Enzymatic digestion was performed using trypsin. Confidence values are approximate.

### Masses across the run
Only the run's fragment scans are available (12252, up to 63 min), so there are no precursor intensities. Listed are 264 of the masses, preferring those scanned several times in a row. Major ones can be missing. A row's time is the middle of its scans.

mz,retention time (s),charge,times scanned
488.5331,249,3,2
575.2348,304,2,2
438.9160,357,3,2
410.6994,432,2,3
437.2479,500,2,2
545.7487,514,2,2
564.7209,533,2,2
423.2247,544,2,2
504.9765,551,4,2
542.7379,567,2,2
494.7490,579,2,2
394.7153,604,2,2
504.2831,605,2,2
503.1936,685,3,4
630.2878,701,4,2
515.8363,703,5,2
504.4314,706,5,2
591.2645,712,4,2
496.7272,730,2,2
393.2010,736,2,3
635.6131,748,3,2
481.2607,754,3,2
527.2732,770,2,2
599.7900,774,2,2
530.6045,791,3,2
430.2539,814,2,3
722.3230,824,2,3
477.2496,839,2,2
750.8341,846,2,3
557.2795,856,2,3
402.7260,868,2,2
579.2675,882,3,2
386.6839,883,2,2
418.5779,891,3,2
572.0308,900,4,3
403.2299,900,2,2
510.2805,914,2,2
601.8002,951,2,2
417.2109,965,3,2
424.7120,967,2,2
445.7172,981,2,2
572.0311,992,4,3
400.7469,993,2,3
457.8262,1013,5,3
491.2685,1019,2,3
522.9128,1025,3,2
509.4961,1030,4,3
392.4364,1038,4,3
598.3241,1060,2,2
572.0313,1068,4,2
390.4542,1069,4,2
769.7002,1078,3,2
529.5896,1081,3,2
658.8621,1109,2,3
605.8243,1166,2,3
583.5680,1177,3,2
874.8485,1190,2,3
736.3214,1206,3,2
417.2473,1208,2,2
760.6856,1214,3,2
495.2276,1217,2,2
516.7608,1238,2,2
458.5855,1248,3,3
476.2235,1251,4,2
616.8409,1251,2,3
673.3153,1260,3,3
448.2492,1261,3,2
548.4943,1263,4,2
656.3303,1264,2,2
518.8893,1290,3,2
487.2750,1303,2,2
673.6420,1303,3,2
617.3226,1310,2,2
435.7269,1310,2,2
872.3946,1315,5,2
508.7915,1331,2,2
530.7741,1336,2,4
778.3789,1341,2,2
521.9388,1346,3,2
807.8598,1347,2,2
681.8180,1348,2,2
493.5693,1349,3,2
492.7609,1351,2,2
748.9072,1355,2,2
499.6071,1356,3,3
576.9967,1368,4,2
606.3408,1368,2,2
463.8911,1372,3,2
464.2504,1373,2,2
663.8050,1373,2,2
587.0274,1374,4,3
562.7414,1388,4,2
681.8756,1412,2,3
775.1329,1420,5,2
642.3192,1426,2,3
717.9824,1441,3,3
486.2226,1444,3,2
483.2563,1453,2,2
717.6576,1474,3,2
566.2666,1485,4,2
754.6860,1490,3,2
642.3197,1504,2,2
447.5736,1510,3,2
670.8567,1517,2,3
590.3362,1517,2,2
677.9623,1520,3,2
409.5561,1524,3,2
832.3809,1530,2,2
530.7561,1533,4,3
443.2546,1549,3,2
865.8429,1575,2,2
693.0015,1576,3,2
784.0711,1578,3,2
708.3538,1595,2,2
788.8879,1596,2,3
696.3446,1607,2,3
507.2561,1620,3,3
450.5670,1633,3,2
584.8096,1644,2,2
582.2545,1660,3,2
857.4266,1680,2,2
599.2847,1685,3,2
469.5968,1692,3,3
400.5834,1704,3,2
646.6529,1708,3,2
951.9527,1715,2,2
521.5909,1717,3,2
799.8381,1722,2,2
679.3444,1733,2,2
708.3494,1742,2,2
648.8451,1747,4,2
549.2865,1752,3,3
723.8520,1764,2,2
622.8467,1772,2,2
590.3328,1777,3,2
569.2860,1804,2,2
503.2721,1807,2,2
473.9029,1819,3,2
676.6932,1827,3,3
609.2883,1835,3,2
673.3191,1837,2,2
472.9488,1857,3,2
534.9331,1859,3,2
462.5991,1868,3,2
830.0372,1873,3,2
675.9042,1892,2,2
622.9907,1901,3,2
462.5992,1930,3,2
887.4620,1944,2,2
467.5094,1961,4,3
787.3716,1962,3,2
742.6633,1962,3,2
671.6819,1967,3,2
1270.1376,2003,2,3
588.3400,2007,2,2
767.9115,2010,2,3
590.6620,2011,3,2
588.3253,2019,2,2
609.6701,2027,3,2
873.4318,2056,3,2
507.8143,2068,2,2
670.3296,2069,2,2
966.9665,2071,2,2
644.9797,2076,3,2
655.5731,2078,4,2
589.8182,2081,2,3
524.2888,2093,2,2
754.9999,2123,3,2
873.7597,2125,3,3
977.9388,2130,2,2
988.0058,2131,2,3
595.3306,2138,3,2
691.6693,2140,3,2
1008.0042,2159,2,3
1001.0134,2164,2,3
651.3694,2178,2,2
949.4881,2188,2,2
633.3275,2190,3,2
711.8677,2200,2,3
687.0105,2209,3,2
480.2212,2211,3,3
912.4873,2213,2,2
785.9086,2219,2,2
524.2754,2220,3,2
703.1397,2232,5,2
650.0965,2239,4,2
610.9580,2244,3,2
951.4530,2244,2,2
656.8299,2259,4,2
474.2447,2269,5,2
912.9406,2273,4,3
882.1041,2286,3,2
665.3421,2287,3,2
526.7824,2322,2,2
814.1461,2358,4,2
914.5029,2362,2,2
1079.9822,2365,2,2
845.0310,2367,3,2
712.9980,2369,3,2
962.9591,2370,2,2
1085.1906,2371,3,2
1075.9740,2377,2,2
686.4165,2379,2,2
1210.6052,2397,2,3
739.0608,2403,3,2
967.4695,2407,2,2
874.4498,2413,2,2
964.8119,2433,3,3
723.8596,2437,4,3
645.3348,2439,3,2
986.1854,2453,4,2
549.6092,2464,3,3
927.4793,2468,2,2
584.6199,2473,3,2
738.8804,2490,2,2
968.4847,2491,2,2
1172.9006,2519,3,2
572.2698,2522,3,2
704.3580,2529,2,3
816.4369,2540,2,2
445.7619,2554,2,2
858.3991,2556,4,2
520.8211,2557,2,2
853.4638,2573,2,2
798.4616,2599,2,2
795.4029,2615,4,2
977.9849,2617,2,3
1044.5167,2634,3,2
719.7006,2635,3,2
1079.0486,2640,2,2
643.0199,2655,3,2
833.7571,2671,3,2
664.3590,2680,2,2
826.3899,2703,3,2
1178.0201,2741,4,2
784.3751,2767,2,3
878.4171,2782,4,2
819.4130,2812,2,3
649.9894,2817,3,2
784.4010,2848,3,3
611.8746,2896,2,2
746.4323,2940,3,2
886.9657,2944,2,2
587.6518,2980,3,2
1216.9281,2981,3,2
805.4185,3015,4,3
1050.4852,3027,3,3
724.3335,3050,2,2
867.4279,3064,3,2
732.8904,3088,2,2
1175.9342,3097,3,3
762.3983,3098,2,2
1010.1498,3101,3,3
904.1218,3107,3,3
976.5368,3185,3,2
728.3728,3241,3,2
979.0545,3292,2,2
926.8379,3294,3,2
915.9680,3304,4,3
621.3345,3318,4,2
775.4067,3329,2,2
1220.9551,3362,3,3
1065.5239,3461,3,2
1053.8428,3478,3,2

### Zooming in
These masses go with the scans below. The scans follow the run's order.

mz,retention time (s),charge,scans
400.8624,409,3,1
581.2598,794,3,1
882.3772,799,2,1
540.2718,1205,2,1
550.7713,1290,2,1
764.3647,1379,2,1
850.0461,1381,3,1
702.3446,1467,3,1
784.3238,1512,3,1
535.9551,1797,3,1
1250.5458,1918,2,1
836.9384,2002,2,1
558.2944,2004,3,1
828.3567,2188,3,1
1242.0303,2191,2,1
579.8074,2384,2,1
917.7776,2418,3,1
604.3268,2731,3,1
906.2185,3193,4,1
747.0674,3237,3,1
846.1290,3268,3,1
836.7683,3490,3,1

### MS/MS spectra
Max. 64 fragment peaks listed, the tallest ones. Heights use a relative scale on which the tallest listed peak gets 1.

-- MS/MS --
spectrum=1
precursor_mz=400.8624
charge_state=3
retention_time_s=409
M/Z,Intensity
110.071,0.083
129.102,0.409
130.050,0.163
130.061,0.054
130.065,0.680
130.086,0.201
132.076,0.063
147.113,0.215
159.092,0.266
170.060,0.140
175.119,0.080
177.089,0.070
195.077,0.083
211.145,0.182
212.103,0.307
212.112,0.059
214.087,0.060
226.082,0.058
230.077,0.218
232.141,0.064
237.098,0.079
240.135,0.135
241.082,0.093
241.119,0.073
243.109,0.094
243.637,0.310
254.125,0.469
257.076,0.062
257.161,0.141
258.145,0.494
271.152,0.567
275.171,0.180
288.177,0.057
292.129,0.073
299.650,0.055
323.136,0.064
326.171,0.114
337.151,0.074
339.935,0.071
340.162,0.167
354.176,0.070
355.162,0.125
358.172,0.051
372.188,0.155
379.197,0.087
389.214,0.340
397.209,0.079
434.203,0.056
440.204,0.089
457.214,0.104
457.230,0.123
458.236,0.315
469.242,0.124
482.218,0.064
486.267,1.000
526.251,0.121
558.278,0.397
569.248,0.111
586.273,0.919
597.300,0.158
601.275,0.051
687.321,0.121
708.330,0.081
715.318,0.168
Assigned peaks: 129.102 [y1-H2O+] | 130.086 [y1-NH3+] | 147.113 [y1+] | 159.092 [Imm-W] | 212.103 [internal-PN] | 243.109 [internal-NQ] | 243.637 [y4++] | 254.125 [b2-NH3+] | 257.161 [y2-H2O+] | 258.145 [y2-NH3+] | 271.152 [b2+] | 275.171 [y2+] | 340.162 [internal-PNQ] | 372.188 [y3-NH3+] | 389.214 [y3+] | 440.204 [b3-NH3+] | 457.230 [b3+] | 469.242 [y4-NH3+] | 486.267 [y4+] | 558.278 [a4+] | 569.248 [b4-NH3+] | 586.273 [b4+] | 597.300 [y5-H2O+] | 601.275 [internal-RWEE] | 687.321 [a5+] | 715.318 [b5+]
Assignment: NRWEEPNQK - firm, 99%

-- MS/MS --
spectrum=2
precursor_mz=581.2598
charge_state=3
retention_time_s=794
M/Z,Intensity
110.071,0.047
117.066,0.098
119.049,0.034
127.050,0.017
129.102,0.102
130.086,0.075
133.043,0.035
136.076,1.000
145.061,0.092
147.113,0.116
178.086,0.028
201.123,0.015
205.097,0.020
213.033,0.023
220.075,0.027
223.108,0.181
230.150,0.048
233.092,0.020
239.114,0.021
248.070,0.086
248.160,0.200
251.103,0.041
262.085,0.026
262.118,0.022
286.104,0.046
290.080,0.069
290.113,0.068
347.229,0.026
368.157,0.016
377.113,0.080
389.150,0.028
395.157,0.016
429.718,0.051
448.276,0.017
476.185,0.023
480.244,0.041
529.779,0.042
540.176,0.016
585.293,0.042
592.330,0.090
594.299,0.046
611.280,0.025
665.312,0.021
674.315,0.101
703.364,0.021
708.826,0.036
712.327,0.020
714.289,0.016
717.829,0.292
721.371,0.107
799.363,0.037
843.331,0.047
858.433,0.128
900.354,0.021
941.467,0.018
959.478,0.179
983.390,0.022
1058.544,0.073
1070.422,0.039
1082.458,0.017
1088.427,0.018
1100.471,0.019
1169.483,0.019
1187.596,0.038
Assigned peaks: 110.071 [Imm-H] | 117.066 [a2+] | 127.050 [b2-H2O+] | 129.102 [y1-H2O+] | 130.086 [y1-NH3+] | 133.043 [Imm-C(cam)] | 136.076 [Imm-Y] | 145.061 [b2+] | 147.113 [y1+] | 201.123 [internal-VT] | 220.075 [internal-SC[Carbamidomethyl]-CO] | 223.108 [internal-SY-CO] | 230.150 [y2-H2O+] | 233.092 [internal-SY-H2O] | 239.114 [internal-TH] | 248.070 [internal-SC[Carbamidomethyl]] | 248.160 [y2+] | 251.103 [internal-SY] | 262.085 [internal-C[Carbamidomethyl]E-CO] | 290.080 [internal-C[Carbamidomethyl]E] | 290.113 [b3-H2O+] | 347.229 [y3+] | 368.157 [internal-THE] | 377.113 [internal-SC[Carbamidomethyl]E] | 389.150 [internal-C[Carbamidomethyl]EV] | 395.157 [b4+] | 429.718 [y8++] | 448.276 [y4+] | 480.244 [y9++] | 529.779 [y10++] | 540.176 [internal-YSC[Carbamidomethyl]E] | 585.293 [y11-H2O++] | 592.330 [y6+] | 594.299 [y11++] | 665.312 [y12-H2O++] | 674.315 [y12++] | 703.364 [y7-H2O+] | 708.826 [y13-H2O++] | 717.829 [y13++] | 721.371 [y7+] | 799.363 [y14++] | 858.433 [y8+] | 941.467 [y9-H2O+] | 959.478 [y9+] | 1058.544 [y10+] | 1187.596 [y11+]
Assignment: GSYSC[Carbamidomethyl]EVTHEGSTVTK - firm, 99%

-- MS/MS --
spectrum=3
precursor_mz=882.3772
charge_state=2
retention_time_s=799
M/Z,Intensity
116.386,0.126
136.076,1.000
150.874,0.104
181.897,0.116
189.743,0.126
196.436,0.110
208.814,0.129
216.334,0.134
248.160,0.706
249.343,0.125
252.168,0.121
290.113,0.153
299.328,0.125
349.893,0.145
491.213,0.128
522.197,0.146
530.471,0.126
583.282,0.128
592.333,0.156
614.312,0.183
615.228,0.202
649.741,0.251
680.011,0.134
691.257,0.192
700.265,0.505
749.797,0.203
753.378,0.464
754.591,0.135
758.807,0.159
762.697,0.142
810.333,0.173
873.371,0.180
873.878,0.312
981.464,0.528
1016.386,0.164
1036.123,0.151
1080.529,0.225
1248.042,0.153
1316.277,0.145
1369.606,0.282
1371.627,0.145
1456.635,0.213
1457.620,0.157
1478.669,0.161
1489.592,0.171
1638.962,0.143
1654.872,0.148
Assigned peaks: 136.076 [Imm-Y] | 248.160 [y2+] | 290.113 [b3-H2O+] | 592.333 [y6+] | 615.228 [b11++] | 649.741 [b12-H2O++] | 700.265 [b13-H2O++] | 749.797 [b14-H2O++] | 758.807 [b14++] | 873.371 [precursor-H2O++] | 873.878 [precursor-H2O++ isotope] | 981.464 [y9+] | 1080.529 [y10+] | 1369.606 [y12+] | 1456.635 [y13+]
Assignment: GSYSC[Carbamidomethyl]EVTHEGSTVTK and a sodium ion in place of a proton (+21.982 Da), position not fixed by the fragments - tentative, 40% or other - tentative, 60%

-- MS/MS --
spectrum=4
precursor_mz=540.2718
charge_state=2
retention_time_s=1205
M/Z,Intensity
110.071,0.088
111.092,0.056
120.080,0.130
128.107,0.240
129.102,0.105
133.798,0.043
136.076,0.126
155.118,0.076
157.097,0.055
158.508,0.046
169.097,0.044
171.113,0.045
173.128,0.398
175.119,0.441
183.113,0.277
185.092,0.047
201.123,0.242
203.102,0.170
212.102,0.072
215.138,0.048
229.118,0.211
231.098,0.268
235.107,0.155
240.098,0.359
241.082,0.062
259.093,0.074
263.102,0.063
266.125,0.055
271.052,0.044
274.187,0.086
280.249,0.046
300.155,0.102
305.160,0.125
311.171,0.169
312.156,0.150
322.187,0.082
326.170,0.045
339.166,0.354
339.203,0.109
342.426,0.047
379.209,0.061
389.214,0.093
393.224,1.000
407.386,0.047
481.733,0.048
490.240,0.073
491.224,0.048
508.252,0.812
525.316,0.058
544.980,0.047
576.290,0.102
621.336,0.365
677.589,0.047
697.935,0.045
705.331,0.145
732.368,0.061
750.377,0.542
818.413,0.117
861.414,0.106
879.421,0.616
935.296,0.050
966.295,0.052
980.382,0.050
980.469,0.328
Assigned peaks: 120.080 [Imm-F] | 173.128 [a2+] | 175.119 [y1+] | 183.113 [b2-H2O+] | 201.123 [b2+] | 203.102 [internal-TE-CO] | 229.118 [internal-IN[Deamidated]] | 231.098 [internal-TE] | 241.082 [internal-EE-H2O] | 259.093 [internal-EE] | 300.155 [internal-IN[Deamidated]A] | 305.160 [y2-NH3+] | 311.171 [y5++] | 312.156 [b3-H2O+] | 322.187 [y2+] | 393.224 [y3+] | 481.733 [y8-H2O++] | 490.240 [y4-H2O+] | 491.224 [y4-NH3+] | 508.252 [y4+] | 621.336 [y5+] | 732.368 [y6-H2O+] | 750.377 [y6+] | 861.414 [y7-H2O+] | 879.421 [y7+] | 980.469 [y8+]
Assignment: VTEEIN[Deamidated]AFR - firm, 99%

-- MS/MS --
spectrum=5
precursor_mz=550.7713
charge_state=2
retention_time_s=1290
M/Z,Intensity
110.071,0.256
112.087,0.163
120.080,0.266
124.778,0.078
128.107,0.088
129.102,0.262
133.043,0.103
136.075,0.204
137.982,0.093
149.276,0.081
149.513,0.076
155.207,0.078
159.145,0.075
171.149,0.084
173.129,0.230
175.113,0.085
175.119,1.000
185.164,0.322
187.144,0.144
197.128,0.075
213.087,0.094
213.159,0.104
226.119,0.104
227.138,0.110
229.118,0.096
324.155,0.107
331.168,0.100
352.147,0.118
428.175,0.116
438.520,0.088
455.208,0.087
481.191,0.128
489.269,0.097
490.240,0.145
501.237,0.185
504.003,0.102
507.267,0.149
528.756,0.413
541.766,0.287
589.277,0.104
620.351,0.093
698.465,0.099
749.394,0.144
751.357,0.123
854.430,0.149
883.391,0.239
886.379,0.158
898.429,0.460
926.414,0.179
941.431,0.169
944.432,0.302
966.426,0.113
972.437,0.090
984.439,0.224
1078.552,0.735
Assigned peaks: 112.087 [Imm-R-NH3] | 120.080 [Imm-F] | 173.129 [a2+] | 175.119 [y1+] | 324.155 [a3+] | 352.147 [b3+] | 481.191 [b4+] | 490.240 [y4-NH3+] | 501.237 [y8++] | 507.267 [y4+] | 541.766 [precursor-H2O++] | 620.351 [y5+] | 749.394 [y6+] | 883.391 [y7-NH3+] | 898.429 [a8+] | 926.414 [b8+] | 984.439 [y8-NH3+]
Assignment: VTEEINAFR with a sodium ion in place of a proton (+21.982 Da); the site is not settled - good, 90%

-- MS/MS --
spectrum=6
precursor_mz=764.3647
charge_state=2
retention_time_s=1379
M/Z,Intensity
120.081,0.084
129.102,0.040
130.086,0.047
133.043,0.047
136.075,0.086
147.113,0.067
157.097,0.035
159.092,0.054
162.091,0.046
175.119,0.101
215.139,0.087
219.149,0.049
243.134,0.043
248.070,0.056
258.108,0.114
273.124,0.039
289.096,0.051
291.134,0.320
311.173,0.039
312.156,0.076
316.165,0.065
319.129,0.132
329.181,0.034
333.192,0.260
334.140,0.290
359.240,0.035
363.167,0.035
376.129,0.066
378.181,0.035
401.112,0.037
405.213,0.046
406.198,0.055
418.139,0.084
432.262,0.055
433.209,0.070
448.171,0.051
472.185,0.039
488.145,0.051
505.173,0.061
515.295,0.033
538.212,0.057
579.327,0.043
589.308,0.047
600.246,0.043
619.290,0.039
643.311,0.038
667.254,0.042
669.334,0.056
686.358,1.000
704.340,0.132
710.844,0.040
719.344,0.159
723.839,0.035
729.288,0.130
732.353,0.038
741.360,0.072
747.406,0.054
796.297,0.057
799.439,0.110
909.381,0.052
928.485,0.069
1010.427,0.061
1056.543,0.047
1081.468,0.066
Assigned peaks: 133.043 [Imm-C(cam)] | 175.119 [y1+] | 312.156 [b3+] | 376.129 [internal-SC[Carbamidomethyl]Q] | 418.139 [internal-C[Carbamidomethyl]QE] | 472.185 [b4+] | 505.173 [internal-SC[Carbamidomethyl]QE] | 589.308 [y5+] | 600.246 [b5+] | 669.334 [y6-NH3+] | 686.358 [y6+] | 729.288 [b6+] | 799.439 [y7+] | 928.485 [y8+] | 1056.543 [y9+]
Assignment: [Gln->pyro-Glu]-QISC[Carbamidomethyl]QEIPGQQTR - firm, 99%

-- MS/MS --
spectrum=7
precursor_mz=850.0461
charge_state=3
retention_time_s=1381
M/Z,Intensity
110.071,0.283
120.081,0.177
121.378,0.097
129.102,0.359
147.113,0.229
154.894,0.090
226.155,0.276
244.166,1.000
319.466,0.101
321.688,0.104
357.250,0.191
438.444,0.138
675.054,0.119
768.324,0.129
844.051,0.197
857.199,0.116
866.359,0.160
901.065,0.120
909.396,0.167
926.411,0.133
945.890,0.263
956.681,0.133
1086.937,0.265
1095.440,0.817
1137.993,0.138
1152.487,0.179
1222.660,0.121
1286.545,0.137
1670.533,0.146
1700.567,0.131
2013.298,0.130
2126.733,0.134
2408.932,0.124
Assigned peaks: none made
Assignment: no peptide assigned

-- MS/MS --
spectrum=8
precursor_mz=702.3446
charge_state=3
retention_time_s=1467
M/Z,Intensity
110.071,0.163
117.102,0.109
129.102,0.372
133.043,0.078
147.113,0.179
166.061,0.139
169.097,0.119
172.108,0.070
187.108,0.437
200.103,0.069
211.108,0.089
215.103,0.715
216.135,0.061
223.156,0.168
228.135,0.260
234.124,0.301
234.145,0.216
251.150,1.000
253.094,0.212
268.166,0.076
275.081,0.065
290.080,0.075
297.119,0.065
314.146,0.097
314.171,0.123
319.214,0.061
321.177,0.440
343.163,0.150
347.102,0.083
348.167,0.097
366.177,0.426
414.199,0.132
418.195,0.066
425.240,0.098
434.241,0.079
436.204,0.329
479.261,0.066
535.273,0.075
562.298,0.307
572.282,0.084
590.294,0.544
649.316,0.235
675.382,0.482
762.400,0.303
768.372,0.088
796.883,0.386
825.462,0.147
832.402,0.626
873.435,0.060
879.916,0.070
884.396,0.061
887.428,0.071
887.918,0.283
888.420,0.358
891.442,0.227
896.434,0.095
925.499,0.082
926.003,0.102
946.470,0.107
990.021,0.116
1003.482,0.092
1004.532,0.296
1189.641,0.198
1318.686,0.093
Assigned peaks: 129.102 [y1-H2O+] | 133.043 [Imm-C(cam)] | 147.113 [y1+] | 172.108 [internal-QA-CO] | 187.108 [a2+] | 200.103 [internal-QA] | 215.103 [b2+] | 216.135 [y2-H2O+] | 228.135 [internal-VQ] | 234.145 [y2+] | 275.081 [internal-GGC[Carbamidomethyl]] | 290.080 [internal-C[Carbamidomethyl]E] | 314.146 [internal-QAGG] | 314.171 [b3+] | 321.177 [y3+] | 343.163 [internal-DVQ] | 347.102 [internal-GC[Carbamidomethyl]E] | 414.199 [internal-DVQA] | 418.195 [y4-H2O+] | 436.204 [y4+] | 535.273 [y5+] | 649.316 [y6+] | 762.400 [y7+] | 768.372 [y14++] | 796.883 [y15++] | 832.402 [y16++] | 873.435 [y8-H2O+] | 887.428 [y17-H2O++] | 887.918 [y17-NH3++] | 888.420 [y17-NH3++ isotope] | 891.442 [y8+] | 896.434 [y17++] | 1003.482 [y19++] | 1004.532 [y9+] | 1189.641 [y11+] | 1318.686 [y12+]
Assignment: VDVQAGGC[Carbamidomethyl]EGKLELNVDSSK - firm, 99%

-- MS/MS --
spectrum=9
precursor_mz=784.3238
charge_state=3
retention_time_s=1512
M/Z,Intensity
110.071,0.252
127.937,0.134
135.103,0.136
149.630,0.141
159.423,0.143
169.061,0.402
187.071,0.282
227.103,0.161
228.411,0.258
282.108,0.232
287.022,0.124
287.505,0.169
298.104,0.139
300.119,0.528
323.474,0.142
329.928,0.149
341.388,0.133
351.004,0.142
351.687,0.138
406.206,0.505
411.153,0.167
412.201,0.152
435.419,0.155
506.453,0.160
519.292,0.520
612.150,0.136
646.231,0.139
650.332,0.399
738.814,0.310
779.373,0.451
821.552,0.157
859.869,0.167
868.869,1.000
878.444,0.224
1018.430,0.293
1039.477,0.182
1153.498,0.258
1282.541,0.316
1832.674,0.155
Assigned peaks: 110.071 [Imm-H] | 169.061 [b2-H2O+] | 187.071 [b2+] | 227.103 [internal-EP] | 282.108 [internal-PSD-H2O] | 298.104 [b3-H2O+] | 300.119 [internal-PSD] | 406.206 [y4+] | 519.292 [y5+] | 650.332 [y6+] | 738.814 [y13++] | 779.373 [y7+] | 859.869 [y15-H2O++] | 868.869 [y15++] | 878.444 [y8+] | 1018.430 [y18++] | 1153.498 [y10+] | 1282.541 [y11+] | 1832.674 [b16+]
Assignment: EGEPSDPYGHEDC[Carbamidomethyl]VEMLSSGR - firm, 99%

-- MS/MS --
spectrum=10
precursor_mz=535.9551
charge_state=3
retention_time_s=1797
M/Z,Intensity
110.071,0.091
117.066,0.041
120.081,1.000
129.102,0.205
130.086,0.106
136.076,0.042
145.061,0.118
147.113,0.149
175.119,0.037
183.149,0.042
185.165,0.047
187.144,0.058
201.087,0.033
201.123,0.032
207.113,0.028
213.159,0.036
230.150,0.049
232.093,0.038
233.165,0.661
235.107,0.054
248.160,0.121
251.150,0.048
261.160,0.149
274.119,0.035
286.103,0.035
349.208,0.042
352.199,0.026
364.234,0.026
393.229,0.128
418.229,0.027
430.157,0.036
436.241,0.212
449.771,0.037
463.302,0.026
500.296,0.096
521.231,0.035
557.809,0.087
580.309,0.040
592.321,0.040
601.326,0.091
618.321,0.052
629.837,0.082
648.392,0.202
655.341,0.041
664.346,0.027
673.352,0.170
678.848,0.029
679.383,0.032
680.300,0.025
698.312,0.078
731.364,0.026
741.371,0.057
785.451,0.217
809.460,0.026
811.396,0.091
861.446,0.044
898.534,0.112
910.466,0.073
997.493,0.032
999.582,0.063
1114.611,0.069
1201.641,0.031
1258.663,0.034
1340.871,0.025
Assigned peaks: 110.071 [Imm-H] | 117.066 [internal-SG-CO] | 120.081 [Imm-F] | 129.102 [y1-H2O+] | 130.086 [y1-NH3+] | 145.061 [internal-SG] | 147.113 [y1+] | 185.165 [internal-LV-CO] | 207.113 [internal-FS-CO] | 213.159 [internal-LV] | 230.150 [y2-H2O+] | 232.093 [internal-SGS] | 233.165 [a2+] | 235.107 [internal-FS] | 248.160 [y2+] | 251.150 [internal-LH] | 261.160 [b2+] | 349.208 [y3+] | 352.199 [internal-TLH] | 364.234 [internal-LHL] | 393.229 [y7++] | 418.229 [y4-H2O+] | 436.241 [y4+] | 449.771 [y8++] | 463.302 [internal-LHLV] | 500.296 [y9++] | 557.809 [y10++] | 592.321 [y11-H2O++] | 601.326 [y11++] | 629.837 [y12++] | 648.392 [y6+] | 664.346 [y13-H2O++] | 673.352 [y13++] | 785.451 [y7+] | 898.534 [y8+] | 999.582 [y9+] | 1114.611 [y10+] | 1201.641 [y11+] | 1258.663 [y12+]
Assignment: LFSGSN[Deamidated]TLHLVSTTK - firm, 99%

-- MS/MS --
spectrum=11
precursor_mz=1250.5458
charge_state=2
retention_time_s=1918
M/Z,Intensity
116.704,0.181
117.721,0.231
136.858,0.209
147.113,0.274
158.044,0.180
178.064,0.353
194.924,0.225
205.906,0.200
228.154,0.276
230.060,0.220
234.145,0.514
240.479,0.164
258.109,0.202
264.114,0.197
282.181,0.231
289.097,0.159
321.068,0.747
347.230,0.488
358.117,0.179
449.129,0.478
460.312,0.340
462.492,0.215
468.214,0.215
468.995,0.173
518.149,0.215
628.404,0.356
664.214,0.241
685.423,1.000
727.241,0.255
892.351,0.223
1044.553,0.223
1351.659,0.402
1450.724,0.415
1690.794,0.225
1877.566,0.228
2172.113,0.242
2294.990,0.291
Assigned peaks: 147.113 [y1+] | 234.145 [y2+] | 258.109 [internal-QE] | 282.181 [internal-PAL] | 289.097 [internal-C[Carbamidomethyl]Q] | 321.068 [b2+] | 347.230 [y3+] | 449.129 [b3+] | 460.312 [y4+] | 518.149 [b4-H2O+] | 628.404 [y6+] | 664.214 [b5+] | 685.423 [y7+] | 1044.553 [y10+] | 1351.659 [y12+] | 1450.724 [y13+] | 1690.794 [y15-NH3+]
Assignment: C[Carbamidomethyl]C[Carbamidomethyl]QSQEQEVC[Carbamidomethyl]FTEEGPALISK - firm, 99%

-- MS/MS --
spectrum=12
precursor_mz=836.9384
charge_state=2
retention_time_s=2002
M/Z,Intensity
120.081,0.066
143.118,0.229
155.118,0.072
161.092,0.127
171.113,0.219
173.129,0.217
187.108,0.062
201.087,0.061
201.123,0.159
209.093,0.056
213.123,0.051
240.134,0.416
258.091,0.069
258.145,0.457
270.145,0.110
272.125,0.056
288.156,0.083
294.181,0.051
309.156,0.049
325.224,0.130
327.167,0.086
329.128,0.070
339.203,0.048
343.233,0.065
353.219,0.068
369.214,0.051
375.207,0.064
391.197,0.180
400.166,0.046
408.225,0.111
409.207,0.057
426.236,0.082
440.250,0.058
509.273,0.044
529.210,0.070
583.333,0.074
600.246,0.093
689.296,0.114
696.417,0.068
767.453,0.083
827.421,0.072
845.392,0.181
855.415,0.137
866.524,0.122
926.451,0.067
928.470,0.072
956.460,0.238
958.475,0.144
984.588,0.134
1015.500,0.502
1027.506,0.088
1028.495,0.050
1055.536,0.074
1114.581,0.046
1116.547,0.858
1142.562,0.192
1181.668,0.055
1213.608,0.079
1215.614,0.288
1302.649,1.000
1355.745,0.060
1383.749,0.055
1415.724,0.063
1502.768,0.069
Assigned peaks: 143.118 [a2+] | 161.092 [y2+] | 171.113 [b2+] | 173.129 [internal-LS-CO] | 187.108 [internal-SV] | 201.087 [internal-AE] | 201.123 [internal-LS] | 240.134 [b3-H2O+] | 258.091 [internal-PC[Carbamidomethyl]] | 258.145 [b3+] | 270.145 [internal-SIS-H2O] | 272.125 [y3-H2O+] | 288.156 [internal-SIS] | 329.128 [internal-PC[Carbamidomethyl]A] | 353.219 [b4-H2O+] | 400.166 [internal-PC[Carbamidomethyl]AA] | 440.250 [b5-H2O+] | 529.210 [internal-PC[Carbamidomethyl]AAE] | 600.246 [internal-PC[Carbamidomethyl]AAEA] | 689.296 [y7+] | 845.392 [y8+] | 958.475 [y9+] | 984.588 [b10+] | 1015.500 [y10+] | 1116.547 [y11+] | 1215.614 [y12+] | 1302.649 [y13+] | 1355.745 [a14+] | 1383.749 [b14+] | 1415.724 [y14+] | 1502.768 [y15+]
Assignment: GLSISVTGIRPC[Carbamidomethyl]AAEAA - firm, 99%

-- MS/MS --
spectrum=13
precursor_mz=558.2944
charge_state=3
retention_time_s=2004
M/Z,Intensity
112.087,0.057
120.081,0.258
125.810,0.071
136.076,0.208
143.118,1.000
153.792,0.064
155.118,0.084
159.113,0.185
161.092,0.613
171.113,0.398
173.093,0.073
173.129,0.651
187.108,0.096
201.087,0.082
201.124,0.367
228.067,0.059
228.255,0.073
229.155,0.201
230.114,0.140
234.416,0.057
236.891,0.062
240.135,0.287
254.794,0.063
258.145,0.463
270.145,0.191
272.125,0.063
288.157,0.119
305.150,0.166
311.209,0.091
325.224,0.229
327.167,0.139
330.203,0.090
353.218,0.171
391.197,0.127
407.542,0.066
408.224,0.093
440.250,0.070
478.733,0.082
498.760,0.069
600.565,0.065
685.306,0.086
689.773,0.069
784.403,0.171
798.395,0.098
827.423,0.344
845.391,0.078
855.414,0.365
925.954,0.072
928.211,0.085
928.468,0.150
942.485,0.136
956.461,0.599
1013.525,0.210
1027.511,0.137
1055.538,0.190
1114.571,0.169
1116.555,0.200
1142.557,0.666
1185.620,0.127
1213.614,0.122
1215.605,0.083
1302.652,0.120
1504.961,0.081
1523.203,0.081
Same neutral mass as scan 12, at another charge and at about the same time. The peaks in common include that scan's b2+, b3+, y2+, y8+, y11+, y12+ and y13+.
Assigned peaks: 112.087 [Imm-R-NH3] | 143.118 [a2+] | 161.092 [y2+] | 171.113 [b2+] | 240.135 [b3-H2O+] | 258.145 [b3+] | 270.145 [internal-SIS-H2O] | 272.125 [y3-H2O+] | 288.157 [internal-SIS] | 353.218 [b4-H2O+] | 440.250 [b5-H2O+] | 845.391 [y8+] | 1116.555 [y11+] | 1215.605 [y12+] | 1302.652 [y13+]
Assignment: GLSISVTGIRPC[Carbamidomethyl]AAEAA - good, 90%

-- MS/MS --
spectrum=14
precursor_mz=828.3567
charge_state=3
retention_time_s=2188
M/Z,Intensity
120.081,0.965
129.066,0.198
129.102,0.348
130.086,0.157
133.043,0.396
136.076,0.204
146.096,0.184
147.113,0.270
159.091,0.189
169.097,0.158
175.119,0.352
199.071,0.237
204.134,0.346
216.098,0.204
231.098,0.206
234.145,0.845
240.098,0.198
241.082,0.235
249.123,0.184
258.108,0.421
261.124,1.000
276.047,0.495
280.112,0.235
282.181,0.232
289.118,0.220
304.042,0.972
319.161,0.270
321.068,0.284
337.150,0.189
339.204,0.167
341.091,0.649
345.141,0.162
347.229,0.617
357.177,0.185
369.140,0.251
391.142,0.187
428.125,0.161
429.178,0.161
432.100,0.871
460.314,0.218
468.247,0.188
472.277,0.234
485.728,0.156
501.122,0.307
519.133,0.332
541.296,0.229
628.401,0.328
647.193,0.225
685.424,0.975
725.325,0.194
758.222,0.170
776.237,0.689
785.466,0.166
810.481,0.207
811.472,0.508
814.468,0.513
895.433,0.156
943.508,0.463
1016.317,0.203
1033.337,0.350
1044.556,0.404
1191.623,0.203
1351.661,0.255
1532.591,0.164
Compared with scan 11, the neutral mass is about 17.03 Da lighter. Shared peaks include that scan's y1+, y2+, y3+, y4+, y6+, y7+, y10+ and y12+. Shifted by that mass: scan 11's b2+ to 304.042, b3+ to 432.100, b5+ to 647.193.
Assigned peaks: 120.081 [Imm-F] | 129.102 [y1-H2O+] | 130.086 [y1-NH3+] | 133.043 [Imm-C(cam)] | 147.113 [y1+] | 169.097 [internal-PA] | 216.098 [internal-QS] | 231.098 [internal-TE] | 234.145 [y2+] | 240.098 [internal-QE-H2O] | 249.123 [internal-FT] | 258.108 [internal-QE] | 276.047 [a2+] | 282.181 [internal-PAL] | 304.042 [b2+] | 339.204 [internal-GPAL] | 345.141 [internal-SQE] | 347.229 [y3+] | 357.177 [internal-QEV] | 432.100 [b3+] | 460.314 [y4+] | 501.122 [b4-H2O+] | 519.133 [b4+] | 628.401 [y6+] | 647.193 [b5+] | 685.424 [y7+] | 758.222 [b6-H2O+] | 776.237 [b6+] | 814.468 [y8+] | 943.508 [y9+] | 1016.317 [b8-NH3+] | 1033.337 [b8+] | 1044.556 [y10+] | 1191.623 [y11+] | 1351.661 [y12+]
Assignment: C[Pyro-carbamidomethyl]C[Carbamidomethyl]QSQEQEVC[Carbamidomethyl]FTEEGPALISK - good, 90%

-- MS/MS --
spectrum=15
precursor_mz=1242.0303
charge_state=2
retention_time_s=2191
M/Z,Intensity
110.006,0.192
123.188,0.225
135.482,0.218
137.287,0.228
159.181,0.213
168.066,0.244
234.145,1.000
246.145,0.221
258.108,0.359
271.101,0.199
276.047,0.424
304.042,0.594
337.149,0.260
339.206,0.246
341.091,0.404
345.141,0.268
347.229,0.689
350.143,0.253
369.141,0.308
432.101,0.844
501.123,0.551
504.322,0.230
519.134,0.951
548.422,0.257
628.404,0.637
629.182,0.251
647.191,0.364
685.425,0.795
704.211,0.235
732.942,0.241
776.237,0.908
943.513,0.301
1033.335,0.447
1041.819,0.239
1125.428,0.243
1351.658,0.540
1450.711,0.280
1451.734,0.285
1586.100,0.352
Same neutral mass as scan 14, at another charge and at about the same time. Recurring here: scan 14's b6+, b8+, y2+, y3+, y6+, y7+, y9+ and y12+.
Assigned peaks: 234.145 [y2+] | 258.108 [internal-QE] | 276.047 [a2+] | 304.042 [b2+] | 339.206 [internal-GPAL] | 345.141 [internal-SQE] | 347.229 [y3+] | 432.101 [b3+] | 501.123 [b4-H2O+] | 519.134 [b4+] | 628.404 [y6+] | 629.182 [b5-H2O+] | 647.191 [b5+] | 685.425 [y7+] | 776.237 [b6+] | 943.513 [y9+] | 1033.335 [b8+] | 1351.658 [y12+]
Assignment: C[Pyro-carbamidomethyl]C[Carbamidomethyl]QSQEQEVC[Carbamidomethyl]FTEEGPALISK - good, 90%

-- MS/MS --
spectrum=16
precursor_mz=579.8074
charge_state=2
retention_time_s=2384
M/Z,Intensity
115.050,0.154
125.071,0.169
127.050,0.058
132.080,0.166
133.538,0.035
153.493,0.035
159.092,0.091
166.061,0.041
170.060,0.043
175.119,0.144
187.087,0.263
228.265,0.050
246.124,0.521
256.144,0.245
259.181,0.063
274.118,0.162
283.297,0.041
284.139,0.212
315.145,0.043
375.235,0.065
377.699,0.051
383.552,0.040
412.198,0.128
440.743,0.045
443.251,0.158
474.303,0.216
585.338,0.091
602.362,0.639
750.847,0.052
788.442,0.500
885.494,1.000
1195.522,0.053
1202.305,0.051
Assigned peaks: 159.092 [Imm-W] | 175.119 [y1+] | 246.124 [a2+] | 256.144 [internal-WP-CO] | 274.118 [b2+] | 284.139 [internal-WP] | 315.145 [internal-WQ] | 375.235 [y3+] | 412.198 [internal-PWQ] | 443.251 [y7++] | 474.303 [y4+] | 585.338 [y5-NH3+] | 602.362 [y5+] | 788.442 [y6+] | 885.494 [y7+]
Assignment: SWPWQVSLR - firm, 99%

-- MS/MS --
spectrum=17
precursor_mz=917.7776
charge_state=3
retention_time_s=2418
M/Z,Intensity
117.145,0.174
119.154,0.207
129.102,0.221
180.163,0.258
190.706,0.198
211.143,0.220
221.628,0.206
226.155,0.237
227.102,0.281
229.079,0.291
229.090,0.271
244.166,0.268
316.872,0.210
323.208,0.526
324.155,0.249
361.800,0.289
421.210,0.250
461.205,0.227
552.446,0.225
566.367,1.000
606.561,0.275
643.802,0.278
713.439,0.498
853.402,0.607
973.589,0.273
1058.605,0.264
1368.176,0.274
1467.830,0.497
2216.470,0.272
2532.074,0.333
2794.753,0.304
Assigned peaks: none made
Assignment: no confident match

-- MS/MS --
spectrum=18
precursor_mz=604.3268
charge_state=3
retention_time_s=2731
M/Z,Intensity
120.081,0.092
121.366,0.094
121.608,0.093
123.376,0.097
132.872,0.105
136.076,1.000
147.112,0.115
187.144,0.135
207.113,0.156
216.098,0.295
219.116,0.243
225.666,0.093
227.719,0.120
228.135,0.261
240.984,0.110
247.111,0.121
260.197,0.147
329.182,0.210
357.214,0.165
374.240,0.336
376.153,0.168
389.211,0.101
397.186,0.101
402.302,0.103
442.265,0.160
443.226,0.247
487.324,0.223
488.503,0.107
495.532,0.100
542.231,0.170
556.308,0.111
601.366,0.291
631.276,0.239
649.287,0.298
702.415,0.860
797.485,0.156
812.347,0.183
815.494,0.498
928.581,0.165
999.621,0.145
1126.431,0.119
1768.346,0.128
Assigned peaks: 136.076 [Imm-Y] | 147.112 [y1+] | 216.098 [internal-TN] | 219.116 [a2+] | 228.135 [internal-NL] | 247.111 [b2+] | 260.197 [y2+] | 329.182 [internal-LTN] | 357.214 [y3-NH3+] | 374.240 [y3+] | 376.153 [b3+] | 442.265 [internal-LLTN] | 443.226 [internal-TNLN] | 487.324 [y4+] | 601.366 [y5+] | 631.276 [b6-H2O+] | 649.287 [b6+] | 702.415 [y6+] | 797.485 [y7-H2O+] | 812.347 [b7+] | 815.494 [y7+] | 928.581 [y8+] | 999.621 [y9+]
Assignment: M[Oxidation]VETTAYALLTNLNLK - firm, 99%

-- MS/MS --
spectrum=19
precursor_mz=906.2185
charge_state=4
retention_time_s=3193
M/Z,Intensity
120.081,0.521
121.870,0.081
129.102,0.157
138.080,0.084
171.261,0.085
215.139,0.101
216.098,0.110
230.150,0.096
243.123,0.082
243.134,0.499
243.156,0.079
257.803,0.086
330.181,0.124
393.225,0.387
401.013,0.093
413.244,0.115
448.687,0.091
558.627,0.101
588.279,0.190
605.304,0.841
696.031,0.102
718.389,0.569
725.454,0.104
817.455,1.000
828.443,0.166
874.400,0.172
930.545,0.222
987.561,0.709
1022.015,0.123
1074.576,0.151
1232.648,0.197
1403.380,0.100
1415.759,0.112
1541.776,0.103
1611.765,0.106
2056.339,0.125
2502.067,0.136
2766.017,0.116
Assigned peaks: 120.081 [Imm-F] | 215.139 [a2+] | 216.098 [internal-TN] | 230.150 [internal-TK] | 243.134 [b2+] | 393.225 [y3+] | 413.244 [b4+] | 588.279 [y5-NH3+] | 605.304 [y5+] | 718.389 [y6+] | 817.455 [y7+] | 874.400 [b8+] | 930.545 [y8+] | 987.561 [y9+] | 1022.015 [b19++] | 1232.648 [y11+] | 1541.776 [b14+]
Assignment: LEVADM[Oxidation]QAELVTKPSVSVEFVTNMGIVIPDFAR - good, 90%

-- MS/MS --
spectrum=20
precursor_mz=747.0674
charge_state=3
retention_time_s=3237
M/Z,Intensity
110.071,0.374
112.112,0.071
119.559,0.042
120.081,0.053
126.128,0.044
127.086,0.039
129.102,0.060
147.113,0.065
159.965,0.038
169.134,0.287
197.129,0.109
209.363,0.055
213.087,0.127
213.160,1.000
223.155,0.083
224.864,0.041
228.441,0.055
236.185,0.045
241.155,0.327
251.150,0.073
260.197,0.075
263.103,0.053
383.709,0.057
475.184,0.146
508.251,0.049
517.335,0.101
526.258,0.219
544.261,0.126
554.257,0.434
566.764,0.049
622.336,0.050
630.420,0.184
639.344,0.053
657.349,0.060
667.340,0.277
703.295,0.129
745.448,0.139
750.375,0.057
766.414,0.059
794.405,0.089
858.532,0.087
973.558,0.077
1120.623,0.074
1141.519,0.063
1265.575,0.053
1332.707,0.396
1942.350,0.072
Assigned peaks: 110.071 [Imm-H] | 120.081 [Imm-F] | 129.102 [y1-H2O+] | 147.113 [y1+] | 213.087 [internal-PD] | 213.160 [a2+] | 223.155 [internal-LH-CO] | 241.155 [b2+] | 251.150 [internal-LH] | 260.197 [y2+] | 263.103 [internal-DF] | 475.184 [internal-PDFD] | 517.335 [y5+] | 544.261 [b5+] | 630.420 [y6+] | 657.349 [b6+] | 703.295 [internal-PDFDID] | 745.448 [y7+] | 766.414 [a7+] | 794.405 [b7+] | 858.532 [y8+] | 973.558 [y9+] | 1120.623 [y10+] | 1332.707 [y12+]
Assignment: [Delta:H(2)C(2)]-TLSSELHIPDFDIDLGTVLK - good, 90%

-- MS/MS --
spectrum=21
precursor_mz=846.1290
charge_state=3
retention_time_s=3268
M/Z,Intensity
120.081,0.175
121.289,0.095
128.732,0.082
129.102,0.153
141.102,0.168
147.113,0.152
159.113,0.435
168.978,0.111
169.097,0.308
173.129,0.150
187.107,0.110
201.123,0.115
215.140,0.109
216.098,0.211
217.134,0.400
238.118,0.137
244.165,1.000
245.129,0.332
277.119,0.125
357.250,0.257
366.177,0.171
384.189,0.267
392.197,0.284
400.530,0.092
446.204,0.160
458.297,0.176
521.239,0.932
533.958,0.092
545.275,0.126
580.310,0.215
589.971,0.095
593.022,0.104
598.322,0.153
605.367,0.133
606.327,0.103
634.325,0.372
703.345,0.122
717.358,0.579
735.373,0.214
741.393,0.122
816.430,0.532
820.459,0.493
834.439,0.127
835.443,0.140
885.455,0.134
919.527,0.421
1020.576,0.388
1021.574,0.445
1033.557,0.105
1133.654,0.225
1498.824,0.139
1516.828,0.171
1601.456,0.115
Assigned peaks: 120.081 [Imm-F] | 129.102 [y1-H2O+] | 147.113 [y1+] | 159.113 [a2+] | 169.097 [b2-H2O+] | 187.107 [b2+] | 244.165 [y2+] | 357.250 [y3+] | 384.189 [internal-PASQ] | 392.197 [internal-PFF] | 458.297 [y4+] | 521.239 [internal-PFFE] | 598.322 [internal-PASQLT] | 605.367 [y5+] | 634.325 [internal-PFFEI] | 735.373 [internal-PFFEIT] | 820.459 [y7+] | 919.527 [y8+] | 1020.576 [y9+] | 1021.574 [y9+ isotope] | 1133.654 [y10+] | 1516.828 [b14+]
Assignment: SVPFFEITVPASQLTVSQFTLPK - good, 90%

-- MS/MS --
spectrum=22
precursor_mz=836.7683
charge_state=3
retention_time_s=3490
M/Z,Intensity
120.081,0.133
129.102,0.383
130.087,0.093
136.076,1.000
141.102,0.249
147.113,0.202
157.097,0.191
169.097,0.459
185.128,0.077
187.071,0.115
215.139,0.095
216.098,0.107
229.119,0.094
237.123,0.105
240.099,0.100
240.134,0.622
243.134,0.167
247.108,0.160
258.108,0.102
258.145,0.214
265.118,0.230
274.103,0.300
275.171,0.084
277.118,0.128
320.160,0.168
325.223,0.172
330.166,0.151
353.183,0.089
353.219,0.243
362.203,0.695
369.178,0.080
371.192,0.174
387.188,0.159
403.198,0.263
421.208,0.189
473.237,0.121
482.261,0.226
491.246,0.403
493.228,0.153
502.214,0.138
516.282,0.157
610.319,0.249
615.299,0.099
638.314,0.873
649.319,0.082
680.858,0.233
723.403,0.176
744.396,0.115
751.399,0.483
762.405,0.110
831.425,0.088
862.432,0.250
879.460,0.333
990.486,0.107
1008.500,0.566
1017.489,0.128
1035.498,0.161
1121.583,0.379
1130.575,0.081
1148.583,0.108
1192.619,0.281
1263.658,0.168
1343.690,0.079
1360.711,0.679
Assigned peaks: 120.081 [Imm-F] | 129.102 [a2+] | 130.087 [y1-NH3+] | 136.076 [Imm-Y] | 141.102 [internal-PA-CO] | 147.113 [y1+] | 157.097 [b2+] | 169.097 [internal-PA] | 185.128 [internal-AL] | 187.071 [internal-GE] | 215.139 [internal-TL] | 216.098 [internal-SQ] | 229.119 [internal-LD] | 237.123 [y4-H2O++] | 240.099 [internal-EQ-H2O] | 240.134 [internal-PAA] | 243.134 [internal-EL] | 247.108 [internal-YT-H2O] | 258.108 [internal-EQ] | 258.145 [y2-NH3+] | 265.118 [internal-YT] | 274.103 [internal-SGE] | 275.171 [y2+] | 277.118 [internal-FE] | 320.160 [b3+] | 330.166 [internal-TLD] | 353.183 [internal-LEQ-H2O] | 353.219 [internal-LPAA] | 362.203 [y3+] | 371.192 [internal-LEQ] | 387.188 [internal-LSGE] | 403.198 [b4-H2O+] | 421.208 [b4+] | 473.237 [y4-H2O+] | 482.261 [internal-PAALE] | 491.246 [y4+] | 493.228 [internal-YTLD] | 516.282 [b5-H2O+] | 610.319 [internal-PAALEQ] | 638.314 [y5+] | 649.319 [b6+] | 680.858 [y12++] | 744.396 [b7-H2O+] | 751.399 [y6+] | 762.405 [b7+] | 831.425 [b8-H2O+] | 862.432 [y7-NH3+] | 879.460 [y7+] | 990.486 [y8-H2O+] | 1008.500 [y8+] | 1017.489 [b10-H2O+] | 1035.498 [b10+] | 1121.583 [y9+] | 1130.575 [b11-H2O+] | 1148.583 [b11+] | 1192.619 [y10+] | 1263.658 [y11+] | 1343.690 [y12-NH3+] | 1360.711 [y12+]
Assignment: GVYTLDLSGELPAALEQIFESQK - firm, 99%

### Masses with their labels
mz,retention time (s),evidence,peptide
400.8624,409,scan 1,NRWEEPNQK
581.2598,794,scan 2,GSYSC[Carbamidomethyl]EVTHEGSTVTK
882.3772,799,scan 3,GSYSC[Carbamidomethyl]EVTHEGSTVTK + a sodium ion in place of a proton (+21.982 Da) (site open) (only a guess)
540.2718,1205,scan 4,VTEEIN[Deamidated]AFR
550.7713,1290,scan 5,VTEEINAFR with a sodium ion in place of a proton (+21.982 Da); the site is not settled
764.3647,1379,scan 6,[Gln->pyro-Glu]-QISC[Carbamidomethyl]QEIPGQQTR
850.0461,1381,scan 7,unknown
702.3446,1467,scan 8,VDVQAGGC[Carbamidomethyl]EGKLELNVDSSK
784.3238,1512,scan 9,EGEPSDPYGHEDC[Carbamidomethyl]VEMLSSGR
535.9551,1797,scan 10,LFSGSN[Deamidated]TLHLVSTTK
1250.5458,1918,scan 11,C[Carbamidomethyl]C[Carbamidomethyl]QSQEQEVC[Carbamidomethyl]FTEEGPALISK
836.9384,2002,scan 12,GLSISVTGIRPC[Carbamidomethyl]AAEAA
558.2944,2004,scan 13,GLSISVTGIRPC[Carbamidomethyl]AAEAA
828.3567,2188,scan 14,C[Pyro-carbamidomethyl]C[Carbamidomethyl]QSQEQEVC[Carbamidomethyl]FTEEGPALISK
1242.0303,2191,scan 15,C[Pyro-carbamidomethyl]C[Carbamidomethyl]QSQEQEVC[Carbamidomethyl]FTEEGPALISK
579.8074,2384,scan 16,SWPWQVSLR
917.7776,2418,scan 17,unknown
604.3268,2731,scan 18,M[Oxidation]VETTAYALLTNLNLK
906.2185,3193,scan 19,LEVADM[Oxidation]QAELVTKPSVSVEFVTNMGIVIPDFAR
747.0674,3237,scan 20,[Delta:H(2)C(2)]-TLSSELHIPDFDIDLGTVLK
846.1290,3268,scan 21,SVPFFEITVPASQLTVSQFTLPK
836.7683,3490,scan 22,GVYTLDLSGELPAALEQIFESQK